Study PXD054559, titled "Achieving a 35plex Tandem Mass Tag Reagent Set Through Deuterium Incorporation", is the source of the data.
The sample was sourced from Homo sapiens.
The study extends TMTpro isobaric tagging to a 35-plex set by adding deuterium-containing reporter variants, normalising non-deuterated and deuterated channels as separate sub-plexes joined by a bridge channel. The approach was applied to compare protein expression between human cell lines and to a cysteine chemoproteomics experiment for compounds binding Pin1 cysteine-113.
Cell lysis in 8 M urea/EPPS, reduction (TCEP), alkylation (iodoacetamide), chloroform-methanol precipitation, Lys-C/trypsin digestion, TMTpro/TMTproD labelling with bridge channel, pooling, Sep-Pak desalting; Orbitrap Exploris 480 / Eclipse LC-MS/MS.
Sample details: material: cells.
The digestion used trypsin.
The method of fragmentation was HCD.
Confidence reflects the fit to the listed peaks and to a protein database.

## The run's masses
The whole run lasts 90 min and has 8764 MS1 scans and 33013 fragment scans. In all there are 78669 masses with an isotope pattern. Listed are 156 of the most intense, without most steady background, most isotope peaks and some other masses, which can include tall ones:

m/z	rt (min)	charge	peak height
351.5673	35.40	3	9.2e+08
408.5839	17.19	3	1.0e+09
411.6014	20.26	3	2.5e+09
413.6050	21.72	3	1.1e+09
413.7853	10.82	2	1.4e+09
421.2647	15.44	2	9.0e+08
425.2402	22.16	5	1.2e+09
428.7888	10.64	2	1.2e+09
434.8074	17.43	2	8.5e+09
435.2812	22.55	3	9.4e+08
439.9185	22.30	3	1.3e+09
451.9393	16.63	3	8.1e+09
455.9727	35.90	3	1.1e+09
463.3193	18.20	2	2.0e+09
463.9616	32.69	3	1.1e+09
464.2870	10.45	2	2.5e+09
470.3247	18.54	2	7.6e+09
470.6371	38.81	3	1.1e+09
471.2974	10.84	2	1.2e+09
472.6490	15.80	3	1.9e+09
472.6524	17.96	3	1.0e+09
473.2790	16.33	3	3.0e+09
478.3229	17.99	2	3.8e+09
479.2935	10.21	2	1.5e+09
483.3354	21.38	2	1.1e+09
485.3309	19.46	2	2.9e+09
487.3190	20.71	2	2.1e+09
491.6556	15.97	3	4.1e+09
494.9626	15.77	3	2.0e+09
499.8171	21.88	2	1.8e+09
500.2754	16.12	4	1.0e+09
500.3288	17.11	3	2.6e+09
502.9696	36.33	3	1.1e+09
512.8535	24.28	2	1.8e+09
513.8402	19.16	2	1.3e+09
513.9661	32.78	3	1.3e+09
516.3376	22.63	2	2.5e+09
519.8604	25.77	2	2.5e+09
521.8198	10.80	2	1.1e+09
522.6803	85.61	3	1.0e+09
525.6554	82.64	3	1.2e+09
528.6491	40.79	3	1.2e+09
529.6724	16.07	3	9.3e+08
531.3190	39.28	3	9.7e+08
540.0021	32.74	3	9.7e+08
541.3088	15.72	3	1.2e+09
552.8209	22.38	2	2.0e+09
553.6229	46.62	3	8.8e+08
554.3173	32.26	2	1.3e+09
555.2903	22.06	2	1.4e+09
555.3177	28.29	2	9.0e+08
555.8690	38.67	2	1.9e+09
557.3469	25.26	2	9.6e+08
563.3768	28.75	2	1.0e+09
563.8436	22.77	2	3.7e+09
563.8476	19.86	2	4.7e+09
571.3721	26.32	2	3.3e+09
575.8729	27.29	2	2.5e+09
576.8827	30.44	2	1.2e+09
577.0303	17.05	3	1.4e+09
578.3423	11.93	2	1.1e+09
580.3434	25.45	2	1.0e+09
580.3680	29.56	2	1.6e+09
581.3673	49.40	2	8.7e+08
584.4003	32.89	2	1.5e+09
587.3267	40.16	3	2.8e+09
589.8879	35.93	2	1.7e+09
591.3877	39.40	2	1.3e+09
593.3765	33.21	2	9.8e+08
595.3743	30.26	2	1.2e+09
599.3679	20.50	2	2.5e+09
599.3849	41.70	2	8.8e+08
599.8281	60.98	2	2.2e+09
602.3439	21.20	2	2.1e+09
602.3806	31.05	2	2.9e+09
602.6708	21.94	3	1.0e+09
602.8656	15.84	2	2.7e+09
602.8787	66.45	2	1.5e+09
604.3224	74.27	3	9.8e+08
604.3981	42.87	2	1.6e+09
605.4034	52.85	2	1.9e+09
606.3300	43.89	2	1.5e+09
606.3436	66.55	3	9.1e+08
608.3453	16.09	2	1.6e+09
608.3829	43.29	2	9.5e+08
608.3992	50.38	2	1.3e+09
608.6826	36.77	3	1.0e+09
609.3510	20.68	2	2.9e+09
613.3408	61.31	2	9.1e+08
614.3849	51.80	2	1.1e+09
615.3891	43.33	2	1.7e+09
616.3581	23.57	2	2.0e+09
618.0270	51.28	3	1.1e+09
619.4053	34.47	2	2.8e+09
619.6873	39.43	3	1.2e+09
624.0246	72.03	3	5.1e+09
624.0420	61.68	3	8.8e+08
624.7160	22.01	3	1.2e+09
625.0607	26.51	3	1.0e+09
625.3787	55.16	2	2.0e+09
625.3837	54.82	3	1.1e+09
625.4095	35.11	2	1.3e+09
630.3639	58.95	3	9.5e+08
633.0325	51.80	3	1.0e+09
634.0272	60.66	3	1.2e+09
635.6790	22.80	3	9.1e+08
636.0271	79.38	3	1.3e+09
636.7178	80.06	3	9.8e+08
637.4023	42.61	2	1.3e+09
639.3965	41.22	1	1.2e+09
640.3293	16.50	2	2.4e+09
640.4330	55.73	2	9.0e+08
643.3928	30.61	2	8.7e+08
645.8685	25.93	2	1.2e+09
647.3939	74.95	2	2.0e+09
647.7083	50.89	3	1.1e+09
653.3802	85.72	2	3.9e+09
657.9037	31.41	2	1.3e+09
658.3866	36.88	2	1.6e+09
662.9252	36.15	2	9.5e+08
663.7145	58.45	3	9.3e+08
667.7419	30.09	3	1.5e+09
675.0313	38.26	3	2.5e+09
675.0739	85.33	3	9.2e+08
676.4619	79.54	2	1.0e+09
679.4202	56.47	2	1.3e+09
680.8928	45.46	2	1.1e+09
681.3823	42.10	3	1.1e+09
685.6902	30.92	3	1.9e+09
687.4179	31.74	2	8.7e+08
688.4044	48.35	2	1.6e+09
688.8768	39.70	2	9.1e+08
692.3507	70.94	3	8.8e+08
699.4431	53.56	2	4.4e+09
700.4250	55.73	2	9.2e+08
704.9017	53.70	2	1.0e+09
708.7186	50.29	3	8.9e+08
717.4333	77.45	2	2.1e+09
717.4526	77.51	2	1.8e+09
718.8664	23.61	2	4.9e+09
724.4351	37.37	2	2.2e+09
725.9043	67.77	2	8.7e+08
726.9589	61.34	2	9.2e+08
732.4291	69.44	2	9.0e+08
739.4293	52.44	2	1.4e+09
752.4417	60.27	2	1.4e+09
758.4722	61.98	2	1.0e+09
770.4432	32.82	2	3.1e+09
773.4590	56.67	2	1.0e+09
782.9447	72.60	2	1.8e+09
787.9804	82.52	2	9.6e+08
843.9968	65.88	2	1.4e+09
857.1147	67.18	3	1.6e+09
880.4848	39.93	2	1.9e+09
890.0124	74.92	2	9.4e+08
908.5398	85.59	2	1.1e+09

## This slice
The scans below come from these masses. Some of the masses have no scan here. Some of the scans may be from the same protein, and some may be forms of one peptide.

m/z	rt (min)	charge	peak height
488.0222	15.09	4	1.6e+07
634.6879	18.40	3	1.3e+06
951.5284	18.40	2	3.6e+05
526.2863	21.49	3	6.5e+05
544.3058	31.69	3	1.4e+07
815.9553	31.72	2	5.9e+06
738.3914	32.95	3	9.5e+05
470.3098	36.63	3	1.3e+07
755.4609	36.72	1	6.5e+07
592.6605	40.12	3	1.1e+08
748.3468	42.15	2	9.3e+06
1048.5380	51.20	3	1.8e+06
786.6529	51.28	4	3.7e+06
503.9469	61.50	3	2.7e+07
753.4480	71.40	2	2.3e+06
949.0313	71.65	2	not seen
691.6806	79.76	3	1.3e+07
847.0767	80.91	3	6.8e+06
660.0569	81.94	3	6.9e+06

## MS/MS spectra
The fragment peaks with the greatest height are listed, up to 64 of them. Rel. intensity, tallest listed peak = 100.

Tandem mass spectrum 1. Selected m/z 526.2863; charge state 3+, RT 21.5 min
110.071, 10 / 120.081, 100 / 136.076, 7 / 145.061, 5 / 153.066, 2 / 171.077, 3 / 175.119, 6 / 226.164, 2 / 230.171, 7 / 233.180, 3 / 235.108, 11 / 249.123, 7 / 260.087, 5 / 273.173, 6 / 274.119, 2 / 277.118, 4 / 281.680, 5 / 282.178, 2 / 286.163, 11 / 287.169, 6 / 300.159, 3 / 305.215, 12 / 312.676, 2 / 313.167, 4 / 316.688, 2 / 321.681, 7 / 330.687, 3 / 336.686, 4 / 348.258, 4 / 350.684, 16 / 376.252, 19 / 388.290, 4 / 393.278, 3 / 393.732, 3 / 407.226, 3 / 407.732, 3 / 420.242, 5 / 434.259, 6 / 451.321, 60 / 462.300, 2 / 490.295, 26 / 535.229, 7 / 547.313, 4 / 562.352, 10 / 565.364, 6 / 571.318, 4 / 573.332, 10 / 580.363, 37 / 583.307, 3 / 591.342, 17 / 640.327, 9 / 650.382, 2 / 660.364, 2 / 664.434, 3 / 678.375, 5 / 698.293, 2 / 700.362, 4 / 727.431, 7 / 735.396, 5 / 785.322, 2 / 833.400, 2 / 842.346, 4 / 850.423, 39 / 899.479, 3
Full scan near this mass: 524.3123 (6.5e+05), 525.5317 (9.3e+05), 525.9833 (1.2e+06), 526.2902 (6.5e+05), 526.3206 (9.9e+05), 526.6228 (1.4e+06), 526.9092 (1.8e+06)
Fragment annotation:
  451.321 y1 +K[TMTpro]
  226.164 y1++
  580.363 y2 +E
  727.431 y3 +F
  899.479 y5 +GD
  376.252 b1 +[TMTpro]-A
  490.295 b2 +N
  591.342 b3 +T
  678.375 b4 +S
  735.396 b5 +G
  850.423 b6 +D
  562.352 y2-H2O
  281.680 y2-H2O++
  573.332 b3-H2O
  660.364 b4-H2O
  833.400 b6-NH3
  348.258 a1
  462.300 a2
  650.382 a4
  145.061 internal SG
  249.123 internal FE-CO
  260.087 internal SGD
  277.118 internal FE
  120.081 F immonium
  305.215 tag ion
Rank 1: [TMTpro]-ANTSGDFEK[TMTpro]
P(correct): 99%
Other contenders: none
Source protein: E3 SUMO-protein ligase RanBP2 (RANBP2, P49792) (or a close relative)

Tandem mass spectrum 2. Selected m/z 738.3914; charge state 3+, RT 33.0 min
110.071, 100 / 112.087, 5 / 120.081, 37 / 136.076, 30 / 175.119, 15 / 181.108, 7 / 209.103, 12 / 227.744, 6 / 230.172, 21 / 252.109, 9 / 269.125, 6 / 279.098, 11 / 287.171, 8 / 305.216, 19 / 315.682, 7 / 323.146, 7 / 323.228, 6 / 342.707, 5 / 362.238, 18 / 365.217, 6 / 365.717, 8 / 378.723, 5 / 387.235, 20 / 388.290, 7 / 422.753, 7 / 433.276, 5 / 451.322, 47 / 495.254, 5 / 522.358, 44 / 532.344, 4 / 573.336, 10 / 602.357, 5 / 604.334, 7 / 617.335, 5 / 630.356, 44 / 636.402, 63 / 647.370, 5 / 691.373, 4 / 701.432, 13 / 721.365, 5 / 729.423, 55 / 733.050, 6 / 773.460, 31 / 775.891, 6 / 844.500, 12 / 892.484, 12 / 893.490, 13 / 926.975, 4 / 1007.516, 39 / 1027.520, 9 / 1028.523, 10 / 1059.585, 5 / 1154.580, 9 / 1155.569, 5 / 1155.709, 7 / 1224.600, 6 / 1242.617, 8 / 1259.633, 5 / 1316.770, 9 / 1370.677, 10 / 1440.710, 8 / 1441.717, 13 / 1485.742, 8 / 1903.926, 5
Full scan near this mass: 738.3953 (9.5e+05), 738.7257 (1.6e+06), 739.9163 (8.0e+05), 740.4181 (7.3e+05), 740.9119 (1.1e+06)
Fragment annotation:
  451.322 y1 +K[TMTpro]
  522.358 y2 +A
  636.402 y3 +N
  773.460 y4 +H
  387.235 y4++
  844.500 y5 +A
  422.753 y5++
  1059.585 y7 +SQ
  362.238 b1 +[TMTpro]-G
  573.336 b3 +PN
  630.356 b4 +G
  729.423 b5 +V
  892.484 b6 +Y
  1007.516 b7 +D
  1154.580 b8 +F
  1440.710 b11 +SQA
  378.723 y4-NH3++
  1224.600 b9-NH3
  602.357 a4
  701.432 a5
  181.108 internal AH-CO
  209.103 internal AH
  252.109 internal HN
  269.125 internal PNG
  279.098 internal YD
  323.146 internal AHN
  110.071 H immonium
  120.081 F immonium
  136.076 Y immonium
  305.216 tag ion
  893.490 b6 13C
  1441.717 b11 13C
Rank 1: [TMTpro]-GPNGVYDFSQAHNAK[TMTpro]
P(correct): 99%
Other contenders: none
Source protein: Melanoma-associated antigen D1 (MAGED1, Q9Y5V3)

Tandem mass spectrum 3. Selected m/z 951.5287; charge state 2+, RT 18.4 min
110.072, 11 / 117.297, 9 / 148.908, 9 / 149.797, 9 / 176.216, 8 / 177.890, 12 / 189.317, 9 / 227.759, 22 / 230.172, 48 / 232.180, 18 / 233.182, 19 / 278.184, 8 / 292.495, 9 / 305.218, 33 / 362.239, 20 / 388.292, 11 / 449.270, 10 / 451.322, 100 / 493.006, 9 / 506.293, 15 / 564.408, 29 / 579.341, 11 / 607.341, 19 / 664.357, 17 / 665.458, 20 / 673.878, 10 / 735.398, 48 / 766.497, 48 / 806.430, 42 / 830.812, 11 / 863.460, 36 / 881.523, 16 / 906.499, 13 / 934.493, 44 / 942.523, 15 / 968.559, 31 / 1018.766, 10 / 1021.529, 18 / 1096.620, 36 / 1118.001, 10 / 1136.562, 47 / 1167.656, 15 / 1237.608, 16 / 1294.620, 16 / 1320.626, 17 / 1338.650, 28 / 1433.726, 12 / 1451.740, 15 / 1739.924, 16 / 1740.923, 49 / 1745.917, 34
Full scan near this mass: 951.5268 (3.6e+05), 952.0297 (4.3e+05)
Fragment annotation:
  451.322 y1 +K[TMTpro]
  564.408 y2 +I
  665.458 y3 +T
  766.497 y4 +T
  881.523 y5 +D
  968.559 y6 +S
  1096.620 y8 +GA
  1167.656 y9 +A
  362.239 b1 +[TMTpro]-G
  449.270 b2 +S
  506.293 b3 +G
  607.341 b4 +T
  664.357 b5 +G
  735.398 b6 +A
  806.430 b7 +A
  863.460 b8 +G
  934.493 b9 +A
  1021.529 b10 +S
  1136.562 b11 +D
  1237.608 b12 +T
  1338.650 b13 +T
  1451.740 b14 +I
  1320.626 b13-H2O
  1433.726 b14-H2O
  579.341 a4
  906.499 a9
  942.523 precursor-H2O++
  305.218 tag ion
Rank 1: [TMTpro]-GSGTGAAGASDTTIK[TMTpro]
P(correct): 99%
Other contenders: none
Source protein: E3 SUMO-protein ligase RanBP2 (RANBP2, P49792) (or a close relative)

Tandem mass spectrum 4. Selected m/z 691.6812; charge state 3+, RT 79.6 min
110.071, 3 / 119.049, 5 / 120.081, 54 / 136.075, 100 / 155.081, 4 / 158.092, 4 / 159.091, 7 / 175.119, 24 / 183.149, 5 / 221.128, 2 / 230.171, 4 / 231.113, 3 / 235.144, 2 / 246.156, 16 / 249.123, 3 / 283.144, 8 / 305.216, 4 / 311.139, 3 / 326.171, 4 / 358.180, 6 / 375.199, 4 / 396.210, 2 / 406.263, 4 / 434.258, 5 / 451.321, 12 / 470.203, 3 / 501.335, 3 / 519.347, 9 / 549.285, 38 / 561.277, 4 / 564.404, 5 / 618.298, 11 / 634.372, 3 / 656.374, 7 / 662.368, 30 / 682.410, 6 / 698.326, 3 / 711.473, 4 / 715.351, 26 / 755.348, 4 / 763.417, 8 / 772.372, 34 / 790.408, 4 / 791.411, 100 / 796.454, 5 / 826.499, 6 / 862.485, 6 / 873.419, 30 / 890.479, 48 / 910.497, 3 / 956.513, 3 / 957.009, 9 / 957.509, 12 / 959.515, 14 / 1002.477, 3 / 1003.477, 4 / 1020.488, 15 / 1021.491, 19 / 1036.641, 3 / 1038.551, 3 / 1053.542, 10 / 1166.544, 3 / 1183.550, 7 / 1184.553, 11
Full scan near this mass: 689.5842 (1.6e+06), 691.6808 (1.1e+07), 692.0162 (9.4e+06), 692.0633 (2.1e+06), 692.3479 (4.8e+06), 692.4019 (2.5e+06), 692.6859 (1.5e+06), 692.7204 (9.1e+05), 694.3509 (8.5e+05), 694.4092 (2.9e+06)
Fragment annotation:
  175.119 y1 +R
  246.156 y2 +A
  375.199 y3 +E
  561.277 y4 +W
  618.298 y5 +G
  715.351 y6 +P
  358.180 y6++
  772.372 y7 +G
  873.419 y8 +T
  1020.488 y9 +F
  1183.550 y10 +Y
  434.258 b1 +[TMTpro]-E
  549.285 b2 +D
  662.368 b3 +I
  791.411 b4 +E
  890.479 b5 +V
  1053.542 b6 +Y
  158.092 y1-NH3
  698.326 y6-NH3
  755.348 y7-NH3
  1002.477 y9-H2O
  406.263 a1
  634.372 a3
  763.417 a4
  862.485 a5
  155.081 internal GP
  221.128 internal FT-CO
  231.113 internal FT-H2O
  249.123 internal FT
  283.144 internal YF-CO
  311.139 internal YF
  470.203 internal PGWE
  120.081 F immonium
  136.075 Y immonium
  159.091 W immonium
  305.216 tag ion
  1021.491 y9 13C
Rank 1: [TMTpro]-EDIEVYFTGPGWEAR
P(correct): 99%
Other contenders: none
Source protein: Transcription factor p65 (RELA, Q04206)

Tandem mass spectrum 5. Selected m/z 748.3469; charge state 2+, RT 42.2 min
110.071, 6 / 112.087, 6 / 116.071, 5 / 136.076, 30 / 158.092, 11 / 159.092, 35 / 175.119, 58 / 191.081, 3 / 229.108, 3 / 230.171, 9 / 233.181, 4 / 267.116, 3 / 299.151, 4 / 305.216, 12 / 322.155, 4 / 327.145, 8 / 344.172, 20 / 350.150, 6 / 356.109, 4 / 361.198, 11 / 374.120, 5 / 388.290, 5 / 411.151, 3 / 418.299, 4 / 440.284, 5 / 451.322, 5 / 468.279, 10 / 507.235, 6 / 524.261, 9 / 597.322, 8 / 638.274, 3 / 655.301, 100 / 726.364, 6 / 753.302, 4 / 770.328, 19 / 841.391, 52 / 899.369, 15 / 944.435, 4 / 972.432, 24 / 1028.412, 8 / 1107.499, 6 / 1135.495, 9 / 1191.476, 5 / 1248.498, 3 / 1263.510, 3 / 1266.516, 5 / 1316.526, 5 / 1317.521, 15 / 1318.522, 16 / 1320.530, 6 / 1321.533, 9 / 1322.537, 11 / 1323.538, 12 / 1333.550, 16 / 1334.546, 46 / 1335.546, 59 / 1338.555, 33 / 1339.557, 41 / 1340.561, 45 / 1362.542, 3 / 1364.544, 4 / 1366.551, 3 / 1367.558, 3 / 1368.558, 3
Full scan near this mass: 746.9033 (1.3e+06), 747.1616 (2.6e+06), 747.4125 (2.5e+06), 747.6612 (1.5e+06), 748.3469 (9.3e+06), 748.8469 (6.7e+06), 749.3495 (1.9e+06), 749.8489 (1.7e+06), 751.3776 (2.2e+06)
Fragment annotation:
  175.119 y1 +R
  361.198 y2 +W
  524.261 y3 +Y
  655.301 y4 +M
  770.328 y5 +D
  899.369 y6 +E
  1028.412 y7 +E
  468.279 b1 +[TMTpro]-Y
  597.322 b2 +E
  726.364 b3 +E
  841.391 b4 +D
  972.432 b5 +M
  1135.495 b6 +Y
  158.092 y1-NH3
  344.172 y2-NH3
  507.235 y3-NH3
  638.274 y4-NH3
  753.302 y5-NH3
  440.284 a1
  944.435 a5
  1107.499 a6
  322.155 internal YW-CO
  350.150 internal YW
  356.109 internal EED-H2O
  374.120 internal EED
  112.087 R-NH3 immonium
  136.076 Y immonium
  159.092 W immonium
  305.216 tag ion
Rank 1: [TMTpro]-YEEDMYWR
P(correct): 99%
Other contenders: none
Source protein: Zinc finger RNA-binding protein (ZFR, Q96KR1)

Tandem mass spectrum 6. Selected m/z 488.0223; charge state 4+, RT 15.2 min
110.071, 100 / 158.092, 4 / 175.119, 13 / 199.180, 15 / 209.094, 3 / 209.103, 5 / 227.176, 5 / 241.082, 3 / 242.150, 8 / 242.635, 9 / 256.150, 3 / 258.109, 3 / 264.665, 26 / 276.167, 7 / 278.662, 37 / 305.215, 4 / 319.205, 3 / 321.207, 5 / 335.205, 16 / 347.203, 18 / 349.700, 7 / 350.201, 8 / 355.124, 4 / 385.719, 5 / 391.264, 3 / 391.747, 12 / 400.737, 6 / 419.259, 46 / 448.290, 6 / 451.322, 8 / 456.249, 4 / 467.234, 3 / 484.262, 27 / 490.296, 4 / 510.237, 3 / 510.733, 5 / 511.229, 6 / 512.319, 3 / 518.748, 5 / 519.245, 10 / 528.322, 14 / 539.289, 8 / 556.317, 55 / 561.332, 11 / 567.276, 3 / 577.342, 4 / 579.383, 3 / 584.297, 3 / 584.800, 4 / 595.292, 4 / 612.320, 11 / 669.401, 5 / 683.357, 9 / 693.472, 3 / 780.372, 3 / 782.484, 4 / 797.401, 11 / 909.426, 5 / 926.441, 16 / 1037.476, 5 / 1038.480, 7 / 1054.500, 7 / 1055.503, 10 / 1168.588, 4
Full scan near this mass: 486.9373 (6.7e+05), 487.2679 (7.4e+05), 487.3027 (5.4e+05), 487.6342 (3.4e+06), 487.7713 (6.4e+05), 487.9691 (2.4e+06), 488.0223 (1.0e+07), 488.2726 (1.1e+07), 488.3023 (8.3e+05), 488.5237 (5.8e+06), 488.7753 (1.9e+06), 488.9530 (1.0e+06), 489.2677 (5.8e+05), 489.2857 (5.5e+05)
Fragment annotation:
  175.119 y1 +R
  276.167 y2 +T
  347.203 y3 +A
  484.262 y4 +H
  242.635 y4++
  612.320 y5 +Q
  683.357 y6 +A
  797.401 y7 +N
  926.441 y8 +E
  1054.500 y9 +Q
  584.297 y10++ +L
  419.259 b1 +[TMTpro]-N
  556.317 b2 +H
  278.662 b2++
  669.401 b3 +I
  335.205 b3++
  782.484 b4 +I
  391.747 b4++
  448.290 b5++ +L
  512.319 b6++ +Q
  158.092 y1-NH3
  467.234 y4-NH3
  595.292 y5-NH3
  780.372 y7-NH3
  909.426 y8-NH3
  1037.476 y9-NH3
  518.748 y9-H2O++
  519.245 y9-NH3++
  539.289 b2-NH3
  391.264 a1
  528.322 a2
  199.180 internal II-CO
  209.103 internal HA
  227.176 internal II
  242.150 internal LQ
  258.109 internal QE
  110.071 H immonium
  305.215 tag ion
  584.800 y10++ 13C
  1038.480 y9-NH3 13C
Rank 1: [TMTpro]-NHIILQENAQHATR
P(correct): 99%
Other contenders: none
Source protein: CWF19-like protein 1 (CWF19L1, Q69YN2)

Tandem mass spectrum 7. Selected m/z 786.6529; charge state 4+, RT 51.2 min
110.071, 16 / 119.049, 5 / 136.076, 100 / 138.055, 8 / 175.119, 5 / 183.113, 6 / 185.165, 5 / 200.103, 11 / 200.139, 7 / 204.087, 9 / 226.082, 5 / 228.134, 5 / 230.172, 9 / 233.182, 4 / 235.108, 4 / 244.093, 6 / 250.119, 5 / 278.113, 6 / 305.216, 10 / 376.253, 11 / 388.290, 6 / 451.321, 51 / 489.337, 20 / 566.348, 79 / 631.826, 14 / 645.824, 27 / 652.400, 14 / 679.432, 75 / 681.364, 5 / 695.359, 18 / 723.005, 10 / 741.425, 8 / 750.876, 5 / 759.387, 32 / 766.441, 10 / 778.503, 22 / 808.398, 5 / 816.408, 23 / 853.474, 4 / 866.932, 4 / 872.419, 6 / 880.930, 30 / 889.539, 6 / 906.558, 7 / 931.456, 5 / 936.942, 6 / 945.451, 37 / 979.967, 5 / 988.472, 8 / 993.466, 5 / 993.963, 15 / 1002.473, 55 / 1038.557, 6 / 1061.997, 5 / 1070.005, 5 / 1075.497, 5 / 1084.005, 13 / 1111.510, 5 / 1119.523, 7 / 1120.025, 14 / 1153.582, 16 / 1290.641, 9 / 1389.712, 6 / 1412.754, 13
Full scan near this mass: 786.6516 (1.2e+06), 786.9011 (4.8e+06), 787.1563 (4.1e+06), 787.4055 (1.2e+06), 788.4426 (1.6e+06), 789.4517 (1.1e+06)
Fragment annotation:
  451.321 y1 +K[TMTpro]
  566.348 y2 +D
  679.432 y3 +L
  778.503 y4 +V
  906.558 y5 +Q
  376.253 b1 +[TMTpro]-A
  489.337 b2 +I
  652.400 b3 +Y
  766.441 b4 +N
  853.474 b5 +S
  1038.557 b7 +GQ
  1153.582 b8 +D
  1290.641 b9 +H
  645.824 b9++
  1389.712 b10 +V
  695.359 b10++
  759.387 b11++ +Q
  816.408 b12++ +N
  880.930 b13++ +E
  945.451 b14++ +E
  1002.473 b15++ +N
  1084.005 b16++ +Y
  1119.523 b17++ +A
  889.539 y5-NH3
  750.876 b11-NH3++
  872.419 b13-NH3++
  936.942 b14-NH3++
  993.466 b15-H2O++
  993.963 b15-NH3++
  1075.497 b16-NH3++
  200.103 internal AQ
  200.139 internal VQ-CO
  228.134 internal VQ
  235.108 internal YA
  244.093 internal QD
  250.119 internal YN-CO
  278.113 internal YN
  110.071 H immonium
  136.076 Y immonium
  305.216 tag ion
  1120.025 b17++ 13C
Rank 1: [TMTpro]-AIYNSGQDHVQNEENYAQVLDK[TMTpro]
P(correct): 99%
Other contenders: none
Source protein: Arf-GAP with SH3 domain, ANK repeat and PH domain-containing protein 1 (ASAP1, Q9ULH1)

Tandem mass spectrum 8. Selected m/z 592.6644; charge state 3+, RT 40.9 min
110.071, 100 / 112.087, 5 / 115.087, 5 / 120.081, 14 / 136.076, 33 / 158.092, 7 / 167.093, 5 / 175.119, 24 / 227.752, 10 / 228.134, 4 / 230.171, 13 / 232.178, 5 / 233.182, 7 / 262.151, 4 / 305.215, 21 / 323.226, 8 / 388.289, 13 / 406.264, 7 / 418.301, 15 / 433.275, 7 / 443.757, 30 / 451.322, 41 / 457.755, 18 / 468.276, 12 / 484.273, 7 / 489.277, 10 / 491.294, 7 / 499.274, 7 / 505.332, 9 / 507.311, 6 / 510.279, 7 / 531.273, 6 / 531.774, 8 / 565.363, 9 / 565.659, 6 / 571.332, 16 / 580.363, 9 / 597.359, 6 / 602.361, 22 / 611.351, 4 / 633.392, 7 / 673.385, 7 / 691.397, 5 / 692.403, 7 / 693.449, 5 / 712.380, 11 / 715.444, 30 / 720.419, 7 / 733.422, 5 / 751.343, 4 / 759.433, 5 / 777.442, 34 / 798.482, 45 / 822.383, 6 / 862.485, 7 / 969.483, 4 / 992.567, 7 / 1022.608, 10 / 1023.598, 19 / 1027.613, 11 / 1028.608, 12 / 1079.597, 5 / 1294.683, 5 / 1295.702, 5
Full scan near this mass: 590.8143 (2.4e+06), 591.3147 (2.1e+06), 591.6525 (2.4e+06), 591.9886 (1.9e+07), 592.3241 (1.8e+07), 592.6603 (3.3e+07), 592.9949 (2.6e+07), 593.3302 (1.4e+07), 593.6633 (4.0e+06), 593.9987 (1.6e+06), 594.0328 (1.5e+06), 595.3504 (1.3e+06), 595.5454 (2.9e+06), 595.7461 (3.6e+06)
Fragment annotation:
  175.119 y1 +R
  262.151 y2 +S
  489.277 y4 +NL
  602.361 y5 +L
  715.444 y6 +L
  862.485 y7 +M[Oxidation]
  418.301 b1 +[TMTpro]-L
  505.332 b2 +S
  633.392 b3 +Q
  720.419 b4 +S
  777.442 b5 +G
  457.755 b6++ +H
  531.273 b7++ +M[Oxidation]
  158.092 y1-NH3
  798.482 y7-CH4SO
  992.567 y9-CH4SO
  1079.597 y10-CH4SO
  1294.683 y12-CH4SO
  759.433 b5-H2O
  571.332 precursor-CH4SO+++
  110.071 H immonium
  112.087 R-NH3 immonium
  305.215 tag ion
Rank 1: [TMTpro]-LSQSGHM[Oxidation]LLNLSR
P(correct): 99%
Other contenders: none
Source protein: E3 SUMO-protein ligase RanBP2 (RANBP2, P49792) (or a close relative)

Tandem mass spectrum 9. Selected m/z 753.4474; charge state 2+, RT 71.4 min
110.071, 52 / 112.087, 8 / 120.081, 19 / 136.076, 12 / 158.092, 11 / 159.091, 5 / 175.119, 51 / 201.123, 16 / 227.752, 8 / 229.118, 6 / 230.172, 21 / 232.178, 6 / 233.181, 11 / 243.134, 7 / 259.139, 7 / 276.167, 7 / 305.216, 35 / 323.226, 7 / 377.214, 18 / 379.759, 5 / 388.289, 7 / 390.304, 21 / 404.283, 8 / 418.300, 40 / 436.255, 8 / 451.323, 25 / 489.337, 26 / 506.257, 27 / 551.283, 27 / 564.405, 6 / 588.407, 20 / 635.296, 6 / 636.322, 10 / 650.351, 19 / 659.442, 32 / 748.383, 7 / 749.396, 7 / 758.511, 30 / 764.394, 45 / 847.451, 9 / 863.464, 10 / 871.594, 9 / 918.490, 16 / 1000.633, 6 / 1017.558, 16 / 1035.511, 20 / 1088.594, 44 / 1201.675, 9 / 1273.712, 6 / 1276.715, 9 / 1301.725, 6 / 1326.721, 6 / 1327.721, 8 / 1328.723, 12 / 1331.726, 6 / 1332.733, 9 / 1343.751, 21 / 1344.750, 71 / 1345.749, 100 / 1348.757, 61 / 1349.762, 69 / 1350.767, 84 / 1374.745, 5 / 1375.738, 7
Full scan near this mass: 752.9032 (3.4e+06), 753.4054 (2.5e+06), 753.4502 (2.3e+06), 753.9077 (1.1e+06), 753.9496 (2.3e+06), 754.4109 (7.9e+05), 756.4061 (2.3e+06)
Fragment annotation:
  175.119 y1 +R
  276.167 y2 +T
  377.214 y3 +T
  506.257 y4 +E
  635.296 y5 +E
  748.383 y6 +L
  847.451 y7 +V
  918.490 y8 +A
  1017.558 y9 +V
  1088.594 y10 +A
  418.300 b1 +[TMTpro]-I
  489.337 b2 +A
  588.407 b3 +V
  659.442 b4 +A
  758.511 b5 +V
  871.594 b6 +L
  1000.633 b7 +E
  158.092 y1-NH3
  259.139 y2-NH3
  390.304 a1
  112.087 R-NH3 immonium
  305.216 tag ion
Rank 1: [TMTpro]-IAVAVLEETTR
P(correct): 99%
Other contenders: none
Source protein: E3 SUMO-protein ligase RanBP2 (RANBP2, P49792) (or a close relative)

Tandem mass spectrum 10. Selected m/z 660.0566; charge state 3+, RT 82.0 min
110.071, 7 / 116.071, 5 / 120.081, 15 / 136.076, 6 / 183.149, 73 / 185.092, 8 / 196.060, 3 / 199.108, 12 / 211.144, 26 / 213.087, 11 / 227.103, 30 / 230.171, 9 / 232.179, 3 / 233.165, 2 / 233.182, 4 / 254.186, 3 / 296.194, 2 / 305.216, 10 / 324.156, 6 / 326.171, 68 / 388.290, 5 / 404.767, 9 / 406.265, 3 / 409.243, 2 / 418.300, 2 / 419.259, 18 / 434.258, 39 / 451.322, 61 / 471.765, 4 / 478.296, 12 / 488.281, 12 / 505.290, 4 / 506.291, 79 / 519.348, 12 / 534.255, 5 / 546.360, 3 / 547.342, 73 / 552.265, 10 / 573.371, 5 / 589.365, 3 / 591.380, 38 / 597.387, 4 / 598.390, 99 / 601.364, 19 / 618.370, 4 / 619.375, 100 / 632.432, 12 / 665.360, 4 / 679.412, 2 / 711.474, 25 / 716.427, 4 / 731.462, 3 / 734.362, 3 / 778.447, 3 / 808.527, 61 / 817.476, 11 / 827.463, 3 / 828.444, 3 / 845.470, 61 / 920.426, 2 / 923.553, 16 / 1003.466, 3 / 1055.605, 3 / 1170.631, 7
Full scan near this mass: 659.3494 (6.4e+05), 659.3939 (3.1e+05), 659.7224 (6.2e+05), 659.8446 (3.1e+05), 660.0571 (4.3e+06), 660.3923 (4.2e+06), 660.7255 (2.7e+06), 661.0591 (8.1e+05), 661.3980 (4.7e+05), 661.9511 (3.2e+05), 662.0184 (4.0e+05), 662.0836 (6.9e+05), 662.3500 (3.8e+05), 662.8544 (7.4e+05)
Fragment annotation:
  451.322 y1 +K[TMTpro]
  598.390 y2 +F
  711.474 y3 +L
  808.527 y4 +P
  404.767 y4++
  923.553 y5 +D
  419.259 b1 +[TMTpro]-N
  506.291 b2 +S
  619.375 b3 +I
  716.427 b4 +P
  845.470 b5 +E
  1055.605 b7 +PI
  1170.631 b8 +D
  488.281 b2-H2O
  601.364 b3-H2O
  827.463 b5-H2O
  828.444 b5-NH3
  478.296 a2
  591.380 a3
  817.476 a5
  183.149 internal IP-CO
  185.092 internal DP-CO
  199.108 internal PE-CO
  211.144 internal IP
  213.087 internal DP
  227.103 internal PE
  324.156 internal PEP
  326.171 internal PID
  552.265 internal PEPID
  120.081 F immonium
  305.216 tag ion
Rank 1: [TMTpro]-NSIPEPIDPLFK[TMTpro]
P(correct): 99%
Other contenders: none
Source protein: E3 SUMO-protein ligase RanBP2 (RANBP2, P49792) (or a close relative)

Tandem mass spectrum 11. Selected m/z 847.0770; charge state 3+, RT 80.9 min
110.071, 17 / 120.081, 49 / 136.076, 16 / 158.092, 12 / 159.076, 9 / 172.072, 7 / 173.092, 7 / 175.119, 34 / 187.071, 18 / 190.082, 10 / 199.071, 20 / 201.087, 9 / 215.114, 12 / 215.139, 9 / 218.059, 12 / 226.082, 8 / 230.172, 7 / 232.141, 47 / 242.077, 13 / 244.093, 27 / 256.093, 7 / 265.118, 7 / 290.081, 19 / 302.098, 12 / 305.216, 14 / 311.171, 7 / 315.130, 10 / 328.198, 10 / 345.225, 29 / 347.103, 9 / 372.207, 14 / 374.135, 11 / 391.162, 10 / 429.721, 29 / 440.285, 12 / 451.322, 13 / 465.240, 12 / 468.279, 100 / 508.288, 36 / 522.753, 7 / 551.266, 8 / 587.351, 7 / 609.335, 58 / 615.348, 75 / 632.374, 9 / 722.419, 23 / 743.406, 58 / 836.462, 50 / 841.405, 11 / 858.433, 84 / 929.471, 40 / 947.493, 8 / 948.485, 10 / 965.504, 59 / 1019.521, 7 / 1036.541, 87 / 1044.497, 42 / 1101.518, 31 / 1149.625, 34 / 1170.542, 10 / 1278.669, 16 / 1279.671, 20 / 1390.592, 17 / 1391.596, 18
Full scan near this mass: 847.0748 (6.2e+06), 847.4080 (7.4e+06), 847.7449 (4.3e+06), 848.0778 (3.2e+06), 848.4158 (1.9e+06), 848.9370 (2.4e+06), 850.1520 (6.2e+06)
Fragment annotation:
  175.119 y1 +R
  232.141 y2 +G
  345.225 y3 +L
  508.288 y4 +Y
  609.335 y5 +T
  722.419 y6 +I
  836.462 y7 +N
  965.504 y8 +E
  1036.541 y9 +A
  1149.625 y10 +L
  1278.669 y11 +E
  468.279 b1 +[TMTpro]-Y
  615.348 b2 +F
  743.406 b3 +Q
  858.433 b4 +D
  929.471 b5 +A
  1044.497 b6 +D
  1101.518 b7 +G
  1390.592 b9 +C[Carbamidomethyl]E
  158.092 y1-NH3
  215.114 y2-NH3
  328.198 y3-NH3
  947.493 y8-H2O
  948.485 y8-NH3
  1019.521 y9-NH3
  440.285 a1
  587.351 a2
  159.076 internal DA-CO
  173.092 internal AE-CO
  187.071 internal DA
  201.087 internal AE
  215.139 internal IT
  218.059 internal GC[Carbamidomethyl]
  244.093 internal QD
  265.118 internal TY
  290.081 internal C[Carbamidomethyl]E
  302.098 internal DAD
  315.130 internal QDA
  347.103 internal GC[Carbamidomethyl]E
  391.162 internal FQD
  120.081 F immonium
  136.076 Y immonium
  305.216 tag ion
  1279.671 y11 13C
  1391.596 b9 13C
Rank 1: [TMTpro]-YFQDADGC[Carbamidomethyl]ELAENITYLGR
P(correct): 99%
Other contenders: none
Source protein: CWF19-like protein 1 (CWF19L1, Q69YN2)

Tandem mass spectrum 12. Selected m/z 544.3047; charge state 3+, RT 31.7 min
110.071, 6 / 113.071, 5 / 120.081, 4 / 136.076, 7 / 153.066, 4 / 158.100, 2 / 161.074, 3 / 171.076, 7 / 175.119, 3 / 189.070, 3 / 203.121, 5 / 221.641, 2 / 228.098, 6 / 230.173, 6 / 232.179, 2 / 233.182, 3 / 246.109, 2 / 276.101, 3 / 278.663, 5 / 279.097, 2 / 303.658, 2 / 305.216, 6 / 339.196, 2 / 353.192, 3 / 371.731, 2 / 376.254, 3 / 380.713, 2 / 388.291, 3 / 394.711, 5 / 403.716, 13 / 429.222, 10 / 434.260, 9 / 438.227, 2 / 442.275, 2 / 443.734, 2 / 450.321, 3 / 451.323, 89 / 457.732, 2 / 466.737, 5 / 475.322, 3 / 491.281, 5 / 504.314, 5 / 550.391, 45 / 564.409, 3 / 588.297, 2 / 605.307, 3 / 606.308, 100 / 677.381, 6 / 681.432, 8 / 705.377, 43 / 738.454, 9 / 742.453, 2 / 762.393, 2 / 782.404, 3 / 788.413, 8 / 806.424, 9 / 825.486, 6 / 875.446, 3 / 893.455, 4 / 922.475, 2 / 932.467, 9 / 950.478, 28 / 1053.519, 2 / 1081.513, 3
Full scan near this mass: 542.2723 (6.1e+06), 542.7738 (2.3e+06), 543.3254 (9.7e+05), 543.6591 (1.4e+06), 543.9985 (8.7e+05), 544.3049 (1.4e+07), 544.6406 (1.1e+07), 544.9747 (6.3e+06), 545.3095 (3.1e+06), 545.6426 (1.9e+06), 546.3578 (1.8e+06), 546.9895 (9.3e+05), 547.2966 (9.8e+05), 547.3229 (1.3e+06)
Fragment annotation:
  451.323 y1 +K[TMTpro]
  550.391 y2 +V
  681.432 y3 +M
  738.454 y4 +G
  825.486 y5 +S
  434.260 b1 +[TMTpro]-E
  491.281 b2 +G
  606.308 b3 +D
  705.377 b4 +V
  806.424 b5 +T
  893.455 b6 +S
  950.478 b7 +G
  1081.513 b8 +M
  588.297 b3-H2O
  788.413 b5-H2O
  875.446 b6-H2O
  932.467 b7-H2O
  677.381 a4
  1053.519 a8
  161.074 internal GM-CO
  189.070 internal GM
  228.098 internal TSG-H2O
  246.109 internal TSG
  276.101 internal SGM
  305.216 tag ion
Rank 1: [TMTpro]-EGDVTSGMVK[TMTpro]
P(correct): 99%
Other contenders: none
Source protein: Zinc finger RNA-binding protein (ZFR, Q96KR1)

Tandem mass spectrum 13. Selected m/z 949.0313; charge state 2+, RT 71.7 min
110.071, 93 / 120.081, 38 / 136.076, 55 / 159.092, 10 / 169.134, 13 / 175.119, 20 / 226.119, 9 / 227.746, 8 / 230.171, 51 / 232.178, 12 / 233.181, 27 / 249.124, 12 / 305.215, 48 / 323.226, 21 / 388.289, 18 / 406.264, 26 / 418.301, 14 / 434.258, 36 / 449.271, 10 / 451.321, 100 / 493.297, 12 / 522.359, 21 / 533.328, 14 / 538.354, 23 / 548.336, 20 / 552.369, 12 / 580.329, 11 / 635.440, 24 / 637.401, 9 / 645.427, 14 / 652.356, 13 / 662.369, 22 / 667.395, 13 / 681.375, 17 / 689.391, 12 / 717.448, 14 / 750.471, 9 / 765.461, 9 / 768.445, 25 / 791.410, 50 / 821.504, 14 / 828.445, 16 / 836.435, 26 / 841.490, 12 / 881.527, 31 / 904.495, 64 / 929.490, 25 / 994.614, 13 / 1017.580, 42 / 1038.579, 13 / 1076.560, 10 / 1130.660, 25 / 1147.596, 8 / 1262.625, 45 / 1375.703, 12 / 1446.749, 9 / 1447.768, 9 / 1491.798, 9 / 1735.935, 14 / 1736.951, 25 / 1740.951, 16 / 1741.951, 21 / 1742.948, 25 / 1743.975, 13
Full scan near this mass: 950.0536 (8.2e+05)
Fragment annotation:
  451.321 y1 +K[TMTpro]
  522.359 y2 +A
  635.440 y3 +L
  750.471 y4 +D
  821.504 y5 +A
  1491.798 y11
  406.264 b1 +[TMTpro]-T
  493.297 b2 +S
  580.329 b3 +S
  681.375 b4 +T
  828.445 b5 +F
  929.490 b6 +T
  1076.560 b7 +F
  1147.596 b8 +A
  1262.625 b9 +D
  1375.703 b10 +L
  1446.749 b11 +A
  120.081 F immonium
  305.215 tag ion
Rank 1: [TMTpro]-TSSTFTFADLAK[TMTpro]
P(correct): 99%
Other contenders: none
Source protein: E3 SUMO-protein ligase RanBP2 (RANBP2, P49792)

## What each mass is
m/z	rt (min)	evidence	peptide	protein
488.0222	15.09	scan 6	[TMTpro]-NHIILQENAQHATR	CWF19L1
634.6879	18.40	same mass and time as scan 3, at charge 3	[TMTpro]-GSGTGAAGASDTTIK[TMTpro]	RANBP2 (or a close relative)
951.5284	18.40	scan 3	[TMTpro]-GSGTGAAGASDTTIK[TMTpro]	RANBP2 (or a close relative)
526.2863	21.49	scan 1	[TMTpro]-ANTSGDFEK[TMTpro]	RANBP2 (or a close relative)
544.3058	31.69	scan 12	[TMTpro]-EGDVTSGMVK[TMTpro]	ZFR
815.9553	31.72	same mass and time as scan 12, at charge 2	[TMTpro]-EGDVTSGMVK[TMTpro]	ZFR
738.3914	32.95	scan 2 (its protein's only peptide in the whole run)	[TMTpro]-GPNGVYDFSQAHNAK[TMTpro]	MAGED1 (rests on one peptide)
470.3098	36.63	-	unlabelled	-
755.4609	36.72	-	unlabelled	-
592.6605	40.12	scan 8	[TMTpro]-LSQSGHM[Oxidation]LLNLSR	RANBP2 (or a close relative)
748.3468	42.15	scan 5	[TMTpro]-YEEDMYWR	ZFR
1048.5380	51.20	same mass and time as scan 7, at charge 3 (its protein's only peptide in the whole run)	[TMTpro]-AIYNSGQDHVQNEENYAQVLDK[TMTpro]	ASAP1 (rests on one peptide)
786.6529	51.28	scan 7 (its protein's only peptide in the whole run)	[TMTpro]-AIYNSGQDHVQNEENYAQVLDK[TMTpro]	ASAP1 (rests on one peptide)
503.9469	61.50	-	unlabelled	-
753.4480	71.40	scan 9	[TMTpro]-IAVAVLEETTR	RANBP2 (or a close relative)
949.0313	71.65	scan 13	[TMTpro]-TSSTFTFADLAK[TMTpro]	RANBP2
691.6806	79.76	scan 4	[TMTpro]-EDIEVYFTGPGWEAR	RELA
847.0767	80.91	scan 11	[TMTpro]-YFQDADGC[Carbamidomethyl]ELAENITYLGR	CWF19L1
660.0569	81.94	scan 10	[TMTpro]-NSIPEPIDPLFK[TMTpro]	RANBP2 (or a close relative)

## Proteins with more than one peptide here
- Scans 1, 3, 8, 9, 10 and 13: 6 peptides of E3 SUMO-protein ligase RanBP2 (RANBP2, P49792). These scans cover residues 351-363, 620-631, 1941-1952, 1990-1998, 2198-2212 and 2467-2477 of its 3224 residues. 5 of the peptides could also come from a close relative.
- Scans 5 and 12: 2 peptides of Zinc finger RNA-binding protein (ZFR, Q96KR1). These scans cover residues 662-669 and 879-888 of its 1074 residues.
- Scans 6 and 11: 2 peptides of CWF19-like protein 1 (CWF19L1, Q69YN2). These scans cover residues 80-98 and 209-222 of its 538 residues.